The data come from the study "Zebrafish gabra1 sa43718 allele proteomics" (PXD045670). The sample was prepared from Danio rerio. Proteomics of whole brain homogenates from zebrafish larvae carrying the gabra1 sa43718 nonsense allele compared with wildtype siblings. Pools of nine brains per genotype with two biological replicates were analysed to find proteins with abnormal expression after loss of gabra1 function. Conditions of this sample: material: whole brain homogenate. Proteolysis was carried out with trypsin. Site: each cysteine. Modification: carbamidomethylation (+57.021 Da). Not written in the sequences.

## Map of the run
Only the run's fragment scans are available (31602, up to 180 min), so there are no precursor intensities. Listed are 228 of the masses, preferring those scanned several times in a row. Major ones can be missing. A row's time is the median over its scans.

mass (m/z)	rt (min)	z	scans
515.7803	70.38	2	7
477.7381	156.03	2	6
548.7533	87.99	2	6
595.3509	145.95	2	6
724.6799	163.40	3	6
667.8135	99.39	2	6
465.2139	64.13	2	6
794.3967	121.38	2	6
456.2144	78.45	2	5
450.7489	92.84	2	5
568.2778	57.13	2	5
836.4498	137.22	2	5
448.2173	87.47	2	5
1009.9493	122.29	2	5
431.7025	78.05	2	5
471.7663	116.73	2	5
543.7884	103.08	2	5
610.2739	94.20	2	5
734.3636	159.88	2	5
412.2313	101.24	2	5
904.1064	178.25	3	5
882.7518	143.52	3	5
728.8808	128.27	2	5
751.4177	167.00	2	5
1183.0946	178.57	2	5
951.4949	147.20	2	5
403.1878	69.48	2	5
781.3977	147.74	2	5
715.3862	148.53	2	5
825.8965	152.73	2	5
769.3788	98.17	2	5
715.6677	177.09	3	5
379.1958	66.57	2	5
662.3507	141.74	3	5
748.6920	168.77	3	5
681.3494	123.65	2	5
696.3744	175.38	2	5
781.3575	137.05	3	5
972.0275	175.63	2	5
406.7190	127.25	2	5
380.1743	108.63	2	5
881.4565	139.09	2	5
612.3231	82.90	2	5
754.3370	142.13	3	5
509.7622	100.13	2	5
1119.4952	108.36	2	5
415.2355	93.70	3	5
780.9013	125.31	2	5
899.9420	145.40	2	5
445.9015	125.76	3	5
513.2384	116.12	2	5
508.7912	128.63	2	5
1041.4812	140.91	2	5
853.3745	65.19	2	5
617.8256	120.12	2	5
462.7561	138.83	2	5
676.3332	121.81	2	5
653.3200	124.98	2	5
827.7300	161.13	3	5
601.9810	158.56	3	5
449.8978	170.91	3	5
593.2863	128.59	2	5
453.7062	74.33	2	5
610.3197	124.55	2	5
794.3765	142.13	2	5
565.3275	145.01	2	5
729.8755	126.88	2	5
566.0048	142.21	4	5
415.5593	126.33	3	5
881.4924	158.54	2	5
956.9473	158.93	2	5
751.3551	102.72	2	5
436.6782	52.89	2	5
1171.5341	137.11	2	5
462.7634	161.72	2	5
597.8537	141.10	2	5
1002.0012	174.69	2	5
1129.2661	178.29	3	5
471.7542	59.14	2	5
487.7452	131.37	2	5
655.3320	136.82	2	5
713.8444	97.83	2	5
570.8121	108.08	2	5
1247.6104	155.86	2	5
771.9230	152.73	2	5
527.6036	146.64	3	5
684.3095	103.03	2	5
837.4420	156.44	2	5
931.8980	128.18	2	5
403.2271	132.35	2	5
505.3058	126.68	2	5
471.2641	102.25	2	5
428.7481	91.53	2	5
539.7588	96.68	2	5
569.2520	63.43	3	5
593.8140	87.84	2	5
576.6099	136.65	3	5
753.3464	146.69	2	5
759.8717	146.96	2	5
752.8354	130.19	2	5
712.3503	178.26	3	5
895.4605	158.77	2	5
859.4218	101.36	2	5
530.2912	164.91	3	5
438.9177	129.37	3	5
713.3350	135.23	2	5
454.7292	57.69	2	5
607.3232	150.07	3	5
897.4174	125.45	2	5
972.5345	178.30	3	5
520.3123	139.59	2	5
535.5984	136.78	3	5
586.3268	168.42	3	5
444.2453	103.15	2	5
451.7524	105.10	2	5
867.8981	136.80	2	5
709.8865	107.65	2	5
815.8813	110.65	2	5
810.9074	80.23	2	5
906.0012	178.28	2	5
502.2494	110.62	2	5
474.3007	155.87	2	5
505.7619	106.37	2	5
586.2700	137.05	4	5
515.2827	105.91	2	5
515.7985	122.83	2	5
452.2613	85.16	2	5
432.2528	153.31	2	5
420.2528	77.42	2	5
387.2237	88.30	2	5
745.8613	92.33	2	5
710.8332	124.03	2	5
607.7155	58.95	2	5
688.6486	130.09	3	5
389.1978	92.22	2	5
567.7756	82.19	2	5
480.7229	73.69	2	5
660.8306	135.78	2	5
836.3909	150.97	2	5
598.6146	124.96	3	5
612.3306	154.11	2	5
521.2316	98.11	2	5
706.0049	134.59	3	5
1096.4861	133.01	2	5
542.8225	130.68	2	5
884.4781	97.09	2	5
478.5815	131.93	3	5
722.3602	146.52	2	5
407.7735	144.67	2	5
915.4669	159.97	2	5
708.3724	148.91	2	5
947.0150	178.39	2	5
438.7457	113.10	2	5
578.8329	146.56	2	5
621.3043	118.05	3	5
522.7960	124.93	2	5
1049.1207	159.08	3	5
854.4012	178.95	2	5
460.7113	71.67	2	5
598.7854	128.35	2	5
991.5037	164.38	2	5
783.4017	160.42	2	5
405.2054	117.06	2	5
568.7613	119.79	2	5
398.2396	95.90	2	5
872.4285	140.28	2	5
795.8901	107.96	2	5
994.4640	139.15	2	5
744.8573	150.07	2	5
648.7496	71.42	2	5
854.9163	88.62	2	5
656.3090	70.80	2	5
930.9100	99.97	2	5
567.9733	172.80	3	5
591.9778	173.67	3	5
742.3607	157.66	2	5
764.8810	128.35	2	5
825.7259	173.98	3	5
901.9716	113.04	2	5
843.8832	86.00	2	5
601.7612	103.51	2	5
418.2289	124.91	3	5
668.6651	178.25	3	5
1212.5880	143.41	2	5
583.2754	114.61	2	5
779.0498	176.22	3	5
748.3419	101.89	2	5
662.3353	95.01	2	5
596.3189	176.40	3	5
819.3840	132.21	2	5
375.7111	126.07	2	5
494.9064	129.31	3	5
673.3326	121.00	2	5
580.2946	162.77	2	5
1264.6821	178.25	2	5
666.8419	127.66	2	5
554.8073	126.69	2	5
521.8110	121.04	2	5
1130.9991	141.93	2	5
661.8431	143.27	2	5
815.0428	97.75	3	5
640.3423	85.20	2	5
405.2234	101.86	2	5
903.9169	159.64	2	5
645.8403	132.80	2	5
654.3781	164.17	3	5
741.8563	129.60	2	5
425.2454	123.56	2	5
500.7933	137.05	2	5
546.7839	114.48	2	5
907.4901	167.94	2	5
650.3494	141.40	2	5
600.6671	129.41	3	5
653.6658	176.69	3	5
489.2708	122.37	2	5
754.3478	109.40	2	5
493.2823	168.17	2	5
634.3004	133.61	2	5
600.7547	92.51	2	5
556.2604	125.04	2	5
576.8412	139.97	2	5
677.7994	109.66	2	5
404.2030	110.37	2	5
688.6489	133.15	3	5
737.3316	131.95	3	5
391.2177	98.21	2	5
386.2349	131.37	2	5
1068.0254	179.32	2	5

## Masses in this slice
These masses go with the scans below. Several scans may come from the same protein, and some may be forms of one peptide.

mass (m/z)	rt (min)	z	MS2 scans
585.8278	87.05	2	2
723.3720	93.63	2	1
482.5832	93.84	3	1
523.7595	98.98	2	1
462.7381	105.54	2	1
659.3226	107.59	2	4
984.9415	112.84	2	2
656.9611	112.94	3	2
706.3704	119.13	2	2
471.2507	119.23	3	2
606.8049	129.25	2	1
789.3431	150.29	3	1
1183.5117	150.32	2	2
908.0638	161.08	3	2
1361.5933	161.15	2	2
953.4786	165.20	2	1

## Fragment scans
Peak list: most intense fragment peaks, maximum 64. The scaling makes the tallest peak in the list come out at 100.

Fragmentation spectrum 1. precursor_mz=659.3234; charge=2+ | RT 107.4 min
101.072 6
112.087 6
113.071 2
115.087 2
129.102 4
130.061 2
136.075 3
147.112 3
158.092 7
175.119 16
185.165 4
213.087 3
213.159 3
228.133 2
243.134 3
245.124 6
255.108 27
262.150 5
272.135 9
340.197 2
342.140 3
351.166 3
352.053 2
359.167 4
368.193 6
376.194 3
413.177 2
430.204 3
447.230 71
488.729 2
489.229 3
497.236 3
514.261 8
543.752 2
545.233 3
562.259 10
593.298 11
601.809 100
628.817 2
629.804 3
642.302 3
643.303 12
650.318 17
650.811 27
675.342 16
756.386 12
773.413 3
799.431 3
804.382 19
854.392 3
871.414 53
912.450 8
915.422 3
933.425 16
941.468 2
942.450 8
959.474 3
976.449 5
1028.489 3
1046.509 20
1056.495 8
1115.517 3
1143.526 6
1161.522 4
First choice: DRLEELDANSR
Conf.: 99%
Ions assigned: 601.809 (y10^2+), 447.230 (y4), 871.414 (b7), 255.108 (b2-17), 650.811 (p-17^2+), 1046.509 (y9), 804.382 (y7), 650.318 (p-18^2+), 175.119 (y1), 675.342 (y6), 933.425 (y8), 643.303 (b5), 756.386 (b6), 593.298 (y10-17^2+), 562.259 (y5), 272.135 (b2), 514.261 (b4), 942.450 (b8), 1056.495 (b9), 158.092 (y1-17), 368.193 (b3-17), 245.124 (y2-17), 1143.526 (b10), 112.087 (imm R-17), 262.150 (y2), 359.167 (y3-17), 497.236 (b4-17), 915.422 (y8-18), 376.194 (y3), 243.134 (internal LE), 1028.489 (y9-18), 545.233 (y5-17), 430.204 (y4-17), 854.392 (b7-17)

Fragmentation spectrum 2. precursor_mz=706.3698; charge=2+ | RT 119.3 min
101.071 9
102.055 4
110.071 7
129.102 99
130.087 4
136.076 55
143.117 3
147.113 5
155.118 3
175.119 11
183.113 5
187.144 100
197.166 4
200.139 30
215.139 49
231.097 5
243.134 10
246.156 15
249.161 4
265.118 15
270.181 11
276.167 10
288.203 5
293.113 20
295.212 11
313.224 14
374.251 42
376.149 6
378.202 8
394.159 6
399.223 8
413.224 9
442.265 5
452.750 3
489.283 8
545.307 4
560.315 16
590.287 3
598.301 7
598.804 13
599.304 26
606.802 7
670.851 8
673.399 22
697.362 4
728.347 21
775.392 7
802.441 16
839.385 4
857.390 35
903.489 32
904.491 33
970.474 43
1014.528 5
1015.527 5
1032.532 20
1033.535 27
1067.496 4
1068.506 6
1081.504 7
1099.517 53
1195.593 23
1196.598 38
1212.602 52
First choice: AKLELEEWHTR
Conf.: 99%
Ions assigned: 1099.517 (y8), 1212.602 (y9), 970.474 (y7), 857.390 (y6), 200.139 (b2), 599.304 (y4), 728.347 (y5), 313.224 (b3), 295.212 (b3-18), 175.119 (y1), 276.167 (y2), 413.224 (y3), 670.851 (y10^2+), 110.071 (imm H), 1081.504 (y8-18), 606.802 (y9^2+), 442.265 (b4), 183.113 (b2-17), 697.362 (p-18^2+), 839.385 (y6-18), 102.055 (imm E)
Another precursor seems to contribute: TLYETELADARK, charge 2, m/z 705.37; its peaks: 147.113 (y1), 215.139 (b2), 374.251 (y3), 378.202 (b3), 560.315 (y5), 673.399 (y6), 802.441 (y7), 903.489 (y8), 1032.532 (y9), 1195.593 (y10)

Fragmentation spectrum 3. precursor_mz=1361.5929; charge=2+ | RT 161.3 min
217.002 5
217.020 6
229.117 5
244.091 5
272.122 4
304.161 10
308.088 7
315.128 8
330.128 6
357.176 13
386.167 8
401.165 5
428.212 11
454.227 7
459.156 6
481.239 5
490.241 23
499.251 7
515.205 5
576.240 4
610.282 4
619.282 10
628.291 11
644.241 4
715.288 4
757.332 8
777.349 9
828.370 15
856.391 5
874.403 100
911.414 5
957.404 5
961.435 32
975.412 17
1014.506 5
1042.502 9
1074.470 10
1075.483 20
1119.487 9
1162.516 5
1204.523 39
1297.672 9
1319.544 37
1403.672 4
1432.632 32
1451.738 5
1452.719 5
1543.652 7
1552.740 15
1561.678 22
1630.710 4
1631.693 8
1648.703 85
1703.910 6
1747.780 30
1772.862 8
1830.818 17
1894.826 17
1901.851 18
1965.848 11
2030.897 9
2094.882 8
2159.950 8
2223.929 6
First choice: LDQAAEEAM[Oxidation]VSELDENSPGTEWER
Conf.: 99%
Ions assigned: 874.403 (y7), 1648.703 (y14), 1204.523 (y10), 1319.544 (y11), 961.435 (y8), 1432.632 (y12), 1747.780 (y15), 490.241 (y3), 1561.678 (y13), 1075.483 (y9), 1901.851 (y17-64), 1830.818 (y16-64), 975.412 (b9), 1894.826 (y16), 828.370 (b8), 357.176 (b3), 1965.848 (y17), 628.291 (b6), 428.212 (b4), 619.282 (y4), 1074.470 (b10), 304.161 (y2), 777.349 (y6), 2030.897 (y18-64), 1631.693 (y14-17), 315.128 (internal DQA), 757.332 (b7), 386.167 (internal DQAA), 2094.882 (y18), 499.251 (b5), 1543.652 (y13-18), 2223.929 (y19), 330.128 (internal AEE), 229.117 (b2), 957.404 (b9-18), 481.239 (b5-18), 911.414 (b9-64), 856.391 (y7-18), 244.091 (internal DQ), 401.165 (internal AAEE), 272.122 (internal AAE), 610.282 (b6-18)

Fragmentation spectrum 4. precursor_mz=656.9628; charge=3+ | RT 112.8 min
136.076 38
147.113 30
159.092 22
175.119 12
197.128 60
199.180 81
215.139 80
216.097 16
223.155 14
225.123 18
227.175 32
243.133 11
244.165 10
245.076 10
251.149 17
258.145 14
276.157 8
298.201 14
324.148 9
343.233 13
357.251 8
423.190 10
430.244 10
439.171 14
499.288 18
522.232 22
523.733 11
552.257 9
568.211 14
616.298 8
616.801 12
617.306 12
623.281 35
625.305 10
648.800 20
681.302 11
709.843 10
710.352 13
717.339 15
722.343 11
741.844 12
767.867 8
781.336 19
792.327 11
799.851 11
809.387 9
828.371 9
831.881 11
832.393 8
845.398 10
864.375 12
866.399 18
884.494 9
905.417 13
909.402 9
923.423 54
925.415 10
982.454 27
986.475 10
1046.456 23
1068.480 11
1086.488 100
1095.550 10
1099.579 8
First choice: ELEDWHIHQTEQM[Oxidation]EK
Conf.: 99%
Ions assigned: 215.139 (a2), 923.423 (b7), 147.113 (y1), 982.454 (y8-64), 1046.456 (y8), 159.092 (imm W), 648.800 (y10^2+), 781.336 (y6), 225.123 (b2-18), 717.339 (y6-64), 568.211 (internal EDWH), 258.145 (y2-18), 439.171 (internal DWH), 905.417 (b7-18), 617.306 (y10-64^2+ isotope), 616.801 (y10-64^2+), 741.844 (y11^2+), 523.733 (y8^2+), 243.133 (b2), 792.327 (b6-18), 423.190 (y3), 709.843 (y11-64^2+), 845.398 (y7-64), 552.257 (internal DWHI), 909.402 (y7), 276.157 (y2)
Another precursor seems to contribute: IIYGGSVTGGTCK, charge 2, m/z 656.83; its peaks: 227.175 (b2), 522.232 (y5), 623.281 (y6), 809.387 (y8), 866.399 (y9), 1086.488 (y11)

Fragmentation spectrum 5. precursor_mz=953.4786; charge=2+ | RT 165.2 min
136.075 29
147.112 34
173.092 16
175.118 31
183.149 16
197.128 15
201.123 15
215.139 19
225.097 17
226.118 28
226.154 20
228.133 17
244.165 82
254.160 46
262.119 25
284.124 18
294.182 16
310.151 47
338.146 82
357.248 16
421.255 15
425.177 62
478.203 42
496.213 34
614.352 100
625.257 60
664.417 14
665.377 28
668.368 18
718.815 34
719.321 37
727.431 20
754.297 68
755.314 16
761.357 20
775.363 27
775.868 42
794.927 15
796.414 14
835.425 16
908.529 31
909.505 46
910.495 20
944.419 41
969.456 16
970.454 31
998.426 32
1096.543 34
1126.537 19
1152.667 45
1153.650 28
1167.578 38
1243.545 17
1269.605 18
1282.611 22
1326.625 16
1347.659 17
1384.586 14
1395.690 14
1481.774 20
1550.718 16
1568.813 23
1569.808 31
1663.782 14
First choice: [Acetyl]-SAHSAEEPFPFHGLLPK
Conf.: 99%
Ions assigned: 338.146 (b3), 244.165 (y2), 754.297 (b7), 425.177 (b4), 625.257 (b6), 310.151 (a3), 1152.667 (y10), 775.868 (b14^2+ isotope), 478.203 (b5-18), 719.321 (b13^2+ isotope), 496.213 (b5), 718.815 (b13^2+), 147.112 (y1), 998.426 (b9), 1569.808 (y14 isotope), 908.529 (y8), 665.377 (internal PFHGLL), 775.363 (b14^2+), 1568.813 (y14), 226.154 (y2-18), 1481.774 (y13), 225.097 (internal HS), 173.092 (a2), 357.248 (y3), 421.255 (internal HGLL), 664.417 (y6)

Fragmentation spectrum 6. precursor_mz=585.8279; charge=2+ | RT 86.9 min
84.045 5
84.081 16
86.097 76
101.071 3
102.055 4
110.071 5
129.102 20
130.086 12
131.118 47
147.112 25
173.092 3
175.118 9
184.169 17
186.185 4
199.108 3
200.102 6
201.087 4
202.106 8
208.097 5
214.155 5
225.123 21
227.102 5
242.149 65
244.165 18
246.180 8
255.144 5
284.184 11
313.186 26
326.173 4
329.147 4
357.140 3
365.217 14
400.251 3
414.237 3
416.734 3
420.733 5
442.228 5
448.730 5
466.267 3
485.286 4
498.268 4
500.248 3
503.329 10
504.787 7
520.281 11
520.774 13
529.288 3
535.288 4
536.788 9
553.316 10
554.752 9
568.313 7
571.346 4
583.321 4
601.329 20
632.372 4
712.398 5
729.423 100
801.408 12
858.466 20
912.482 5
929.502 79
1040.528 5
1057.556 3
First choice: LQAEPESLRK
Conf.: 99%
Ions assigned: 729.423 (y6), 929.502 (y8), 86.097 (imm L/I), 242.149 (b2), 313.186 (b3), 147.112 (y1), 225.123 (b2-17), 858.466 (y7), 129.102 (y1-18), 84.081 (imm K-17), 365.217 (y6^2+), 520.774 (y9-17^2+), 130.086 (y1-17), 520.281 (y9-18^2+), 503.329 (y4), 200.102 (internal QA), 1040.528 (y9-17), 214.155 (a2), 84.045 (imm E-18), 442.228 (b4), 912.482 (y8-17), 420.733 (y7-18^2+), 712.398 (y6-17), 227.102 (internal EP), 583.321 (internal PESLR), 102.055 (imm E), 632.372 (y5), 201.087 (internal AE), 329.147 (internal QAE), 199.108 (internal EP-28), 101.071 (imm Q), 529.288 (y9^2+), 414.237 (a4), 1057.556 (y9), 173.092 (internal AE-28)

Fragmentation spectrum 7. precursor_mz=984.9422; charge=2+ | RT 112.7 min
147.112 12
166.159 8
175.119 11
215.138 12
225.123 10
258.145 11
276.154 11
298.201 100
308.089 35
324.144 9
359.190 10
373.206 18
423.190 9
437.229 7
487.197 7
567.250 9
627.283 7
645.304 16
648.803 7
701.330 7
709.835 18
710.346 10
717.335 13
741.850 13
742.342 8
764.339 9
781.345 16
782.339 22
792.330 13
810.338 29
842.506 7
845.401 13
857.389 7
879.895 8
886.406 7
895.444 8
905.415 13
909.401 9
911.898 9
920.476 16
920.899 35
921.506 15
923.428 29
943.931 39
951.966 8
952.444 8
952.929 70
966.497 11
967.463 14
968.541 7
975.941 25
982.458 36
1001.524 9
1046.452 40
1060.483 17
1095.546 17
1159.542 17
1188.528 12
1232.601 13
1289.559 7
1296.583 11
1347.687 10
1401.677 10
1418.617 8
The same neutral mass as scan 4, in a different charge state and at about the same time. Recurring here: that scan's y1, y2, y3, y6, y7, y8, y10^2+ and y11^2+.
First choice: ELEDWHIHQTEQM[Oxidation]EK
Conf.: 99%
Ions assigned: 1046.452 (y8), 982.458 (y8-64), 810.338 (b6), 923.428 (b7), 975.941 (p-18^2+), 1060.483 (b8), 1095.546 (y9-64), 1159.542 (y9), 645.304 (b10^2+), 781.345 (y6), 1232.601 (y10-64), 845.401 (y7-64), 792.330 (b6-18), 741.850 (y11^2+), 905.415 (b7-18), 147.112 (y1), 215.138 (a2), 1188.528 (b9), 276.154 (y2), 1296.583 (y10), 258.145 (y2-18), 225.123 (b2-18), 359.190 (y3-64), 909.401 (y7), 423.190 (y3), 911.898 (b14^2+), 1418.617 (b11), 648.803 (y10^2+), 487.197 (b4), 437.229 (internal WHI)

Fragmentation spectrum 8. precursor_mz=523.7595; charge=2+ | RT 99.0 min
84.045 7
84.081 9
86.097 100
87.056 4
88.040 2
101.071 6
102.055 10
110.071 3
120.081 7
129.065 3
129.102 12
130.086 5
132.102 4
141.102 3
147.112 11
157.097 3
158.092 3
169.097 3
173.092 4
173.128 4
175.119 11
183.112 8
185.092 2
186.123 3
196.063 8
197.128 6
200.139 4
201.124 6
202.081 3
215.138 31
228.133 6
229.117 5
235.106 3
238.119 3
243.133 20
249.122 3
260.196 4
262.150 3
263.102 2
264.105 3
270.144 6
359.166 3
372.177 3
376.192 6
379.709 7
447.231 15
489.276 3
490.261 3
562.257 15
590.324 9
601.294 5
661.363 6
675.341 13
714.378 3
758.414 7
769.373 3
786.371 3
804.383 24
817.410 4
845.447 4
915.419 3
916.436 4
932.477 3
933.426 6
Relative to scan 1, the neutral mass is about 271.13 Da lighter. Shared peaks include that scan's y1, y2, y3, y4, y5, y6, y7 and y8. Shifted by that mass: scan 1's b4 to 243.133 (b2 here), b5 to 372.177 (b3 here).
First choice: LEELDANSR
Conf.: 99%
Ions assigned: 86.097 (imm L/I), 215.138 (a2), 804.383 (y7), 243.133 (b2), 562.257 (y5), 447.231 (y4), 675.341 (y6), 175.119 (y1), 102.055 (imm E), 84.045 (imm E-18), 933.426 (y8), 201.124 (internal LD-28), 376.192 (y3), 229.117 (internal LD), 87.056 (imm N), 786.371 (y7-18), 372.177 (b3), 915.419 (y8-18), 359.166 (y3-17), 202.081 (internal NS), 158.092 (y1-17), 262.150 (y2), 88.040 (imm D)

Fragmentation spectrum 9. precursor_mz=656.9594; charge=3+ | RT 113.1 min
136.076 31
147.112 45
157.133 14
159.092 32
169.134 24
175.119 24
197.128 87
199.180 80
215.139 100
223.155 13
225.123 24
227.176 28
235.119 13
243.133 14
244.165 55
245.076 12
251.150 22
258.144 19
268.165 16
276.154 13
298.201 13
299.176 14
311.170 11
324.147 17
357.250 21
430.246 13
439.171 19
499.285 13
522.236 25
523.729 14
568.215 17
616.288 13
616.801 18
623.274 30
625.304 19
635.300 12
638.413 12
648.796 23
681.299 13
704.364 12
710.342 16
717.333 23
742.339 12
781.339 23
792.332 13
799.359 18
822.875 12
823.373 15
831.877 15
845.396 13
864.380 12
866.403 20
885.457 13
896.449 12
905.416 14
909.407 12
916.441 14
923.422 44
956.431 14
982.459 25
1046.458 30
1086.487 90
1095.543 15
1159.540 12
Same precursor as scan 4 and at about the same time. Shared peaks include that scan's b7, y1, y2, y6, y7, y8, y8^2+ and y10^2+.
First choice: ELEDWHIHQTEQM[Oxidation]EK
Conf.: 90%
Ions assigned: 215.139 (a2), 147.112 (y1), 923.422 (b7), 159.092 (imm W), 1046.458 (y8), 982.459 (y8-64), 225.123 (b2-18), 648.796 (y10^2+), 781.339 (y6), 439.171 (internal DWH), 258.144 (y2-18), 616.801 (y10-64^2+), 799.359 (y12^2+), 568.215 (internal EDWH), 1095.543 (y9-64), 905.416 (b7-18), 243.133 (b2), 523.729 (y8^2+), 845.396 (y7-64), 616.288 (y5-64), 792.332 (b6-18), 276.154 (y2), 909.407 (y7), 1159.540 (y9)

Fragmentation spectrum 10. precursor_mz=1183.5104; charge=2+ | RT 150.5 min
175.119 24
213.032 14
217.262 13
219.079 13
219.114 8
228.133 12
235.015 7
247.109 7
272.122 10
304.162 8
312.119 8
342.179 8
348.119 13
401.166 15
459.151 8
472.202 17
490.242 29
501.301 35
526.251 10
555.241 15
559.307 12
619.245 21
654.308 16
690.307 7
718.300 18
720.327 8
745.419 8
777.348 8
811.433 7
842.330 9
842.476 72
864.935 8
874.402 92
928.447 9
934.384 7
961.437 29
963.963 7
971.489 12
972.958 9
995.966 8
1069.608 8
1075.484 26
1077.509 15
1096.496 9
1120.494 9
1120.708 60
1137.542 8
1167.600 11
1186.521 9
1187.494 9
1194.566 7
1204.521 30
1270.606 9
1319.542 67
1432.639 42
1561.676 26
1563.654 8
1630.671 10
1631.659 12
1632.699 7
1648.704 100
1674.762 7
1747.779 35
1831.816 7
Against scan 3, the neutral mass is about 356.17 Da lighter. Recurring here: that scan's y8, y9, y10, y11, y12, y13, y14 and y15. Moved by the same mass: scan 3's b6 to 272.122 (b3 here), b7 to 401.166 (b4 here), b8 to 472.202 (b5 here), b9 to 619.245 (b6 here), b10 to 718.300 (b7 here).
First choice: AAEEAM[Oxidation]VSELDENSPGTEWER
Conf.: 99%
Ions assigned: 1648.704 (y14), 874.402 (y7), 1319.542 (y11), 1432.639 (y12), 1747.779 (y15), 1204.521 (y10), 490.242 (y3), 961.437 (y8), 1075.484 (y9), 1561.676 (y13), 175.119 (y1), 619.245 (b6), 718.300 (b7), 472.202 (b5), 654.308 (b7-64), 401.166 (b4), 555.241 (b6-64), 348.119 (internal EAM[Oxidation]), 219.079 (internal AM[Oxidation]), 1631.659 (y14-17), 272.122 (b3), 1630.671 (y14-18), 1186.521 (y10-18), 1187.494 (y10-17), 304.162 (y2), 777.348 (y6), 219.114 (internal M[Oxidation]V-28), 720.327 (y5), 934.384 (b9), 247.109 (internal M[Oxidation]V), 690.307 (a7)

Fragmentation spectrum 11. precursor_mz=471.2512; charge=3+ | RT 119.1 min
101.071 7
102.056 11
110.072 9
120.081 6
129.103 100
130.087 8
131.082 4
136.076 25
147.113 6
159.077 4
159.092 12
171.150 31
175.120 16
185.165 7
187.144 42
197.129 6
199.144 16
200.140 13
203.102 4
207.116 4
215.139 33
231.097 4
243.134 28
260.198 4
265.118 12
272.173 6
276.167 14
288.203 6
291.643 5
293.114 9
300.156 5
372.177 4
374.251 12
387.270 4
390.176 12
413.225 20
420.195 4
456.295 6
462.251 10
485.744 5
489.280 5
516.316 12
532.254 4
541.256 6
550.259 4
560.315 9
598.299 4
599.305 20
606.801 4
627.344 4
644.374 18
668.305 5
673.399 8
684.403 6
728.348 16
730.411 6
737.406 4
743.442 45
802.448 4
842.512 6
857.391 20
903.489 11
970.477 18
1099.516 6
Same neutral mass as scan 2, in a different charge state and at about the same time. Recurring here: that scan's y2, y3, y4, y5, y6, y7, y8 and y9^2+.
First choice: AKLELEEWHTR
Conf.: 99%
Ions assigned: 857.391 (y6), 599.305 (y4), 413.225 (y3), 970.477 (y7), 175.120 (y1), 728.348 (y5), 276.167 (y2), 200.140 (b2), 159.092 (imm W), 102.056 (imm E), 110.072 (imm H), 541.256 (y8-18^2+), 1099.516 (y8), 485.744 (y7^2+), 291.643 (y4-17^2+), 300.156 (y4^2+), 207.116 (y3^2+), 606.801 (y9^2+), 550.259 (y8^2+), 372.177 (internal ELE), 420.195 (y6-18^2+)

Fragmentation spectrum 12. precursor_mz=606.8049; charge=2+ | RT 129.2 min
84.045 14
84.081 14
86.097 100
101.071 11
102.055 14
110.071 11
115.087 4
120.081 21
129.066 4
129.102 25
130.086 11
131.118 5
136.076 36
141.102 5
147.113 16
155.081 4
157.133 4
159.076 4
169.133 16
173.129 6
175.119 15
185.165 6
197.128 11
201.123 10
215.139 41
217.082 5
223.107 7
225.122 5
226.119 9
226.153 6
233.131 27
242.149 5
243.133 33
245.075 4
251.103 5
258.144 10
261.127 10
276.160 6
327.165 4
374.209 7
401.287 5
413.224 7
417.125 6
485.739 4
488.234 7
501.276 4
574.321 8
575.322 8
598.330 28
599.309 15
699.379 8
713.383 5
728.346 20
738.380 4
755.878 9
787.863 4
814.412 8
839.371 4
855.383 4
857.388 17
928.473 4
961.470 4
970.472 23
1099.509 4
Against scan 2, the neutral mass is about 199.13 Da lighter. Recurring here: scan 2's y1, y3, y4, y5, y6, y7 and y8. Moved by the same mass: that scan's b4 to 243.133 (b2 here).
First choice: LELEEWHTR
Conf.: 99%
Ions assigned: 86.097 (imm L/I), 215.139 (a2), 243.133 (b2), 970.472 (y7), 728.346 (y5), 857.388 (y6), 175.119 (y1), 599.309 (y4), 102.055 (imm E), 84.045 (imm E-18), 110.071 (imm H), 413.224 (y3), 225.122 (b2-18), 1099.509 (y8), 839.371 (y6-18), 485.739 (y7^2+)

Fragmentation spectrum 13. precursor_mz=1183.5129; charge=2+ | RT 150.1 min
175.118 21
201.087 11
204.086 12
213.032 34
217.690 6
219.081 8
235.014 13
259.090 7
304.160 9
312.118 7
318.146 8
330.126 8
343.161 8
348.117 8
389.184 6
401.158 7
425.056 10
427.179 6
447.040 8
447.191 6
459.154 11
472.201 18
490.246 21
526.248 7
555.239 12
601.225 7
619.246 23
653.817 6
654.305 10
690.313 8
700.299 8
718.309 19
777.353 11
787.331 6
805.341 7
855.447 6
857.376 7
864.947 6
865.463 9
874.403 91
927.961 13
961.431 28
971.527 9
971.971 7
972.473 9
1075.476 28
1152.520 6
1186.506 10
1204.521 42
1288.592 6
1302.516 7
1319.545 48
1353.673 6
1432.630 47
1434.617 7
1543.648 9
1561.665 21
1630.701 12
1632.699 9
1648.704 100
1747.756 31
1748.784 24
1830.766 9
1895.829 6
Same precursor as scan 10 and at about the same time. Shared peaks include scan 10's y7, y8, y9, y10, y11, y12, y13 and y14.
First choice: AAEEAM[Oxidation]VSELDENSPGTEWER
Conf.: 99%
Ions assigned: 1648.704 (y14), 874.403 (y7), 1319.545 (y11), 1432.630 (y12), 1204.521 (y10), 1747.756 (b17), 1075.476 (y9), 961.431 (y8), 619.246 (b6), 1561.665 (y13), 175.118 (y1), 490.246 (y3), 718.309 (b7), 472.201 (b5), 555.239 (b6-64), 1630.701 (y14-18), 777.353 (y6), 201.087 (internal AE), 654.305 (b7-64), 1186.506 (y10-18), 1543.648 (y13-18), 304.160 (y2), 343.161 (internal SPGT), 690.313 (a7), 318.146 (internal AM[Oxidation]V), 700.299 (b7-18), 219.081 (internal AM[Oxidation]), 330.126 (internal AEE), 857.376 (y7-17), 601.225 (b6-18), 1302.516 (y11-17), 259.090 (internal EE), 805.341 (b8), 312.118 (internal AEE-18), 447.191 (internal EAM[Oxidation]V), 787.331 (b8-18)

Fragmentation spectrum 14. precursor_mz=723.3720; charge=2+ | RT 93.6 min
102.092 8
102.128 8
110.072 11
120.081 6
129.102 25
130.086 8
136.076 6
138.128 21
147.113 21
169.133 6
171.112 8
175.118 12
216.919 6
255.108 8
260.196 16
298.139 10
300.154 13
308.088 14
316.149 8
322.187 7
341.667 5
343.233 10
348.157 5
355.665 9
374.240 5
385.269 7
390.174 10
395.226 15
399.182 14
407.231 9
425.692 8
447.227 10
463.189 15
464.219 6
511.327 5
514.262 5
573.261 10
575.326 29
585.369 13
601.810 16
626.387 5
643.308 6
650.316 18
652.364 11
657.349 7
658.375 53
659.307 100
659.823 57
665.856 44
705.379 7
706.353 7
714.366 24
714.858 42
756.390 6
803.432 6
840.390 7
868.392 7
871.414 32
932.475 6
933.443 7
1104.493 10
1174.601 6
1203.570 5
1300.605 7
Relative to scan 1, the neutral mass is about 128.10 Da heavier. Recurring here: scan 1's b4, b5, b6 and b7. Moved by the same mass, divided by the ion's charge: scan 1's y4 to 575.326 (y5 here), y6 to 803.432 (y7 here), y7 to 932.475 (y8 here), y9 to 1174.601 (y10 here), y10^2+ to 665.856 (y11^2+ here).
First choice: DRLEELDANSRK
Conf.: 99%
Ions assigned: 665.856 (y11^2+), 714.858 (p-17^2+), 871.414 (b7), 575.326 (y5), 129.102 (y1-18), 714.366 (p-18^2+), 147.113 (y1), 650.316 (b11^2+), 300.154 (internal LDA), 255.108 (b2-17), 130.086 (y1-17), 657.349 (y11-17^2+), 756.390 (b6), 1174.601 (y10), 932.475 (y8), 803.432 (y7), 643.308 (b5), 514.262 (b4)

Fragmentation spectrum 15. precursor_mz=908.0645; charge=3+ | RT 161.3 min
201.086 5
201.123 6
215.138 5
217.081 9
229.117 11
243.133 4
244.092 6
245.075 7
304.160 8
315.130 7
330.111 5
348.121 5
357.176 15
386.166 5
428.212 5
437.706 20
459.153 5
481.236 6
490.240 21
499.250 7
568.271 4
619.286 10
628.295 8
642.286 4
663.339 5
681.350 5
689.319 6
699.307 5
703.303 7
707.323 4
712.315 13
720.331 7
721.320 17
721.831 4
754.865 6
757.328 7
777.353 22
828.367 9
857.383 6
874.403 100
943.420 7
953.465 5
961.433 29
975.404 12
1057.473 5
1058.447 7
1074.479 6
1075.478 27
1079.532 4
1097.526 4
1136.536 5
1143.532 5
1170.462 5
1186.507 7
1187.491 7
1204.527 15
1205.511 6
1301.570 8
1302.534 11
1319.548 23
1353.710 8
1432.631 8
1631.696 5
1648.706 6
Same neutral mass as scan 3, at another charge and at about the same time. The peaks in common include that scan's y6, y7, y8, y9, y10, y11, y12 and y14.
First choice: LDQAAEEAM[Oxidation]VSELDENSPGTEWER
Conf.: 99%
Ions assigned: 874.403 (y7), 961.433 (y8), 1075.478 (y9), 1319.548 (y11), 777.353 (y6), 490.240 (y3), 437.706 (y7^2+), 1204.527 (y10), 357.176 (b3), 975.404 (b9), 1302.534 (y11-17), 229.117 (b2), 619.286 (y4), 217.081 (internal SE), 828.367 (b8), 304.160 (y2), 628.295 (b6), 1432.631 (y12), 703.303 (y5-17), 720.331 (y5), 1058.447 (y9-17), 245.075 (internal DE), 1187.491 (y10-17), 943.420 (y8-18), 315.130 (internal DQA), 757.328 (b7), 1186.507 (y10-18), 499.250 (b5), 244.092 (internal DQ), 481.236 (b5-18), 1074.479 (b10), 1648.706 (y14), 201.123 (a2), 857.383 (y7-17), 428.212 (b4), 215.138 (internal EL-28), 1057.473 (y9-18), 386.166 (internal DQAA), 1631.696 (y14-17), 330.111 (internal EAM[Oxidation]-18), 348.121 (internal EAM[Oxidation]), 201.086 (internal AE), 243.133 (internal EL)

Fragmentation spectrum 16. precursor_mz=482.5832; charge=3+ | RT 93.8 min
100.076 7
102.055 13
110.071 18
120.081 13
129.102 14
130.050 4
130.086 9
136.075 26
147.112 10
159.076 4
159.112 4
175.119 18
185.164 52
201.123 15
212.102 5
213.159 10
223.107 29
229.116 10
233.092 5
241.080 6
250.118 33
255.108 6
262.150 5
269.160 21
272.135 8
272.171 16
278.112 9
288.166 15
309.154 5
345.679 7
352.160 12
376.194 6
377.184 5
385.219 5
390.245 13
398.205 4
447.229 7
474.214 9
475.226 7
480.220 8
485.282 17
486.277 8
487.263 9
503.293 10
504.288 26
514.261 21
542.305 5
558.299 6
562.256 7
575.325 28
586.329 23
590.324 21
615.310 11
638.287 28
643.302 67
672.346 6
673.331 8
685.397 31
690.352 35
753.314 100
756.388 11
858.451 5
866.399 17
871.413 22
Same neutral mass as scan 14, in a different charge state and at about the same time. The peaks in common include scan 14's b4, b5, b6, b7, y1 and y5.
First choice: DRLEELDANSRK
Conf.: 99%
Ions assigned: 643.302 (b5), 690.352 (y6), 575.325 (y5), 504.288 (y4), 871.413 (b7), 514.261 (b4), 288.166 (y5^2+), 129.102 (y1-18), 390.245 (y3), 102.055 (imm E), 756.388 (b6), 615.310 (a5), 147.112 (y1), 130.086 (y1-17), 487.263 (y4-17), 272.135 (b2), 673.331 (y6-17), 486.277 (y4-18), 345.679 (y6^2+), 255.108 (b2-17), 558.299 (y5-17), 672.346 (y6-18), 385.219 (b3)
Another precursor seems to contribute: VIDYNGER, charge 2, m/z 483.24; its peaks: 175.119 (y1), 213.159 (b2), 475.226 (y4), 638.287 (y5), 753.314 (y6), 866.399 (y7)

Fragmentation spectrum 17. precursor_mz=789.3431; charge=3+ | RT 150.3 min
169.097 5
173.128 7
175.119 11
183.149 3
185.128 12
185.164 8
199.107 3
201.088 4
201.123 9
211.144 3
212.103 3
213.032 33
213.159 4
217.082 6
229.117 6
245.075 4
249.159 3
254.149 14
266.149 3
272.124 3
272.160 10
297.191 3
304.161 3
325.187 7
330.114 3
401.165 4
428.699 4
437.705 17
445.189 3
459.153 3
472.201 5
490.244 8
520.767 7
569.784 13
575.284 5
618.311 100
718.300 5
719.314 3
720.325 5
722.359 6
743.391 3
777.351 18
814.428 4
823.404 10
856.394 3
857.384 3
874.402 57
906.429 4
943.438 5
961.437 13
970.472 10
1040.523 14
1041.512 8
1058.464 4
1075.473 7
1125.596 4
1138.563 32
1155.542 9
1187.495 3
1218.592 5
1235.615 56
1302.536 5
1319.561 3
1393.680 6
The same neutral mass as scan 10, in a different charge state and at about the same time. Recurring here: that scan's y2, y3, y5, y6, y7, y8, y9 and y11.
First choice: AAEEAM[Oxidation]VSELDENSPGTEWER
Conf.: 99%
Ions assigned: 874.402 (y7), 777.351 (y6), 437.705 (y7^2+), 961.437 (y8), 175.119 (y1), 490.244 (y3), 1075.473 (y9), 718.300 (b7), 720.325 (y5), 472.201 (b5), 1302.536 (y11-17), 1058.464 (y9-17), 401.165 (b4), 428.699 (y7-18^2+), 1319.561 (y11), 304.161 (y2), 856.394 (y7-18), 1187.495 (y10-17), 857.384 (y7-17), 272.124 (b3), 445.189 (internal SELD)
Another precursor seems to contribute: IASAPPAFTFGQTNR, charge 2, m/z 789.41; its peaks: 185.128 (b2), 272.160 (b3), 575.284 (y5), 722.359 (y6), 823.404 (y7), 970.472 (y8), 1041.512 (y9), 1138.563 (y10), 1235.615 (y11), 1393.680 (y13)

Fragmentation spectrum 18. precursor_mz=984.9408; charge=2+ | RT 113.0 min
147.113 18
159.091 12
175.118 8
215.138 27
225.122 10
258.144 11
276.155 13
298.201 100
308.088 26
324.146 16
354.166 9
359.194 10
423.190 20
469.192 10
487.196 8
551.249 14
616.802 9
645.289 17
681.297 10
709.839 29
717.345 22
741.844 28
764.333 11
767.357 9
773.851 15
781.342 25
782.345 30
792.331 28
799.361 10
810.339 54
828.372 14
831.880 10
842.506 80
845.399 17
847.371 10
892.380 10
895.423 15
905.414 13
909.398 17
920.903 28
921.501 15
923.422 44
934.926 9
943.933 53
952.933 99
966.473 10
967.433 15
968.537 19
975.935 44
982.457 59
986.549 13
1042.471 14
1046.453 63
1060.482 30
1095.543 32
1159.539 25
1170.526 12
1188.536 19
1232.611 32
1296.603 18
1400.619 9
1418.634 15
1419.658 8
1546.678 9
The same neutral mass as scan 4, in a different charge state and at about the same time. Recurring here: scan 4's b7, y1, y2, y3, y6, y7, y8 and y11^2+.
First choice: ELEDWHIHQTEQM[Oxidation]EK
Conf.: 99%
Ions assigned: 1046.453 (y8), 982.457 (y8-64), 810.339 (b6), 975.935 (p-18^2+), 923.422 (b7), 1095.543 (y9-64), 782.345 (a6), 1060.482 (b8), 709.839 (y11-64^2+), 792.331 (b6-18), 741.844 (y11^2+), 215.138 (a2), 1159.539 (y9), 781.342 (y6), 717.345 (y6-64), 423.190 (y3), 1188.536 (b9), 147.113 (y1), 1296.603 (y10), 845.399 (y7-64), 909.398 (y7), 645.289 (b10^2+), 324.146 (internal WH), 1418.634 (b11), 773.851 (b12^2+), 551.249 (y4), 1042.471 (b8-18), 905.414 (b7-18), 276.155 (y2), 1170.526 (b9-18), 159.091 (imm W), 258.144 (y2-18), 799.361 (y12^2+), 892.380 (y7-17), 469.192 (b4-18), 847.371 (b13^2+), 359.194 (y3-64), 225.122 (b2-18), 767.357 (y12-64^2+), 1400.619 (b11-18), 354.166 (b3-18), 1546.678 (b12), 487.196 (b4)

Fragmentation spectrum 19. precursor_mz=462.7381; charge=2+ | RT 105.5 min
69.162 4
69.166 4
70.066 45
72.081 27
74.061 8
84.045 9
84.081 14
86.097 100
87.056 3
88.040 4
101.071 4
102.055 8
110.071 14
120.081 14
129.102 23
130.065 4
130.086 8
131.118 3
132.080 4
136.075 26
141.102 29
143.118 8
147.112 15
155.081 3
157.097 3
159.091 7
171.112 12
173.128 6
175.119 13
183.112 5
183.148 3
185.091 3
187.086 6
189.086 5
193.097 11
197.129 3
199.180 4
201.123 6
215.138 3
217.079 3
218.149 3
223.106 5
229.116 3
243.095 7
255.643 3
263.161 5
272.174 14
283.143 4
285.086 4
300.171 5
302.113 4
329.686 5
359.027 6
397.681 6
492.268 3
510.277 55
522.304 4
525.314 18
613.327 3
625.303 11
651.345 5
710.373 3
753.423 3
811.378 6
First choice: LWDPTHR
Conf.: 98%
Ions assigned: 86.097 (imm L/I), 510.277 (y4), 70.066 (imm P), 272.174 (a2), 110.071 (imm H), 175.119 (y1), 625.303 (y5), 74.061 (imm T), 159.091 (imm W), 811.378 (y6), 397.681 (y6-17^2+), 300.171 (b2), 88.040 (imm D), 302.113 (internal WD), 255.643 (y4^2+), 492.268 (y4-18)

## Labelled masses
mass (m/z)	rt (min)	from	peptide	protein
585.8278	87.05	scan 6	LQAEPESLRK	clta
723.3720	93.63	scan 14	DRLEELDANSRK	clta
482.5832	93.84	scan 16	DRLEELDANSRK	clta
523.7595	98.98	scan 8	LEELDANSR	clta
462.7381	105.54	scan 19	LWDPTHR	tpp2
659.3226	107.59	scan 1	DRLEELDANSR	clta
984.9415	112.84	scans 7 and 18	ELEDWHIHQTEQM[Oxidation]EK	a variant or close relative of clta
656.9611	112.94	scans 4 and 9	ELEDWHIHQTEQM[Oxidation]EK	a variant or close relative of clta
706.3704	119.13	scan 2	AKLELEEWHTR	clta
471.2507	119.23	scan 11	AKLELEEWHTR	clta
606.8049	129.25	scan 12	LELEEWHTR	clta
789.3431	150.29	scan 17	AAEEAM[Oxidation]VSELDENSPGTEWER	clta
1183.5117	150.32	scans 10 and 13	AAEEAM[Oxidation]VSELDENSPGTEWER	clta
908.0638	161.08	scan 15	LDQAAEEAM[Oxidation]VSELDENSPGTEWER	clta
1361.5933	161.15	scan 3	LDQAAEEAM[Oxidation]VSELDENSPGTEWER	clta
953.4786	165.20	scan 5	[Acetyl]-SAHSAEEPFPFHGLLPK	tpp2

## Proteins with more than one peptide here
- Scans 1, 2, 3, 4, 6, 7, 8, 9, 10, 11, 12, 13, 14, 15, 16, 17 and 18: 9 peptides of Clathrin light chain (clta, Q6P937) or of its close relatives.
- Scans 5 and 19: 2 peptides of Tripeptidyl-peptidase 2 (tpp2, R4GDQ0). These scans cover residues 2-18 and 137-143 of its 1263 residues.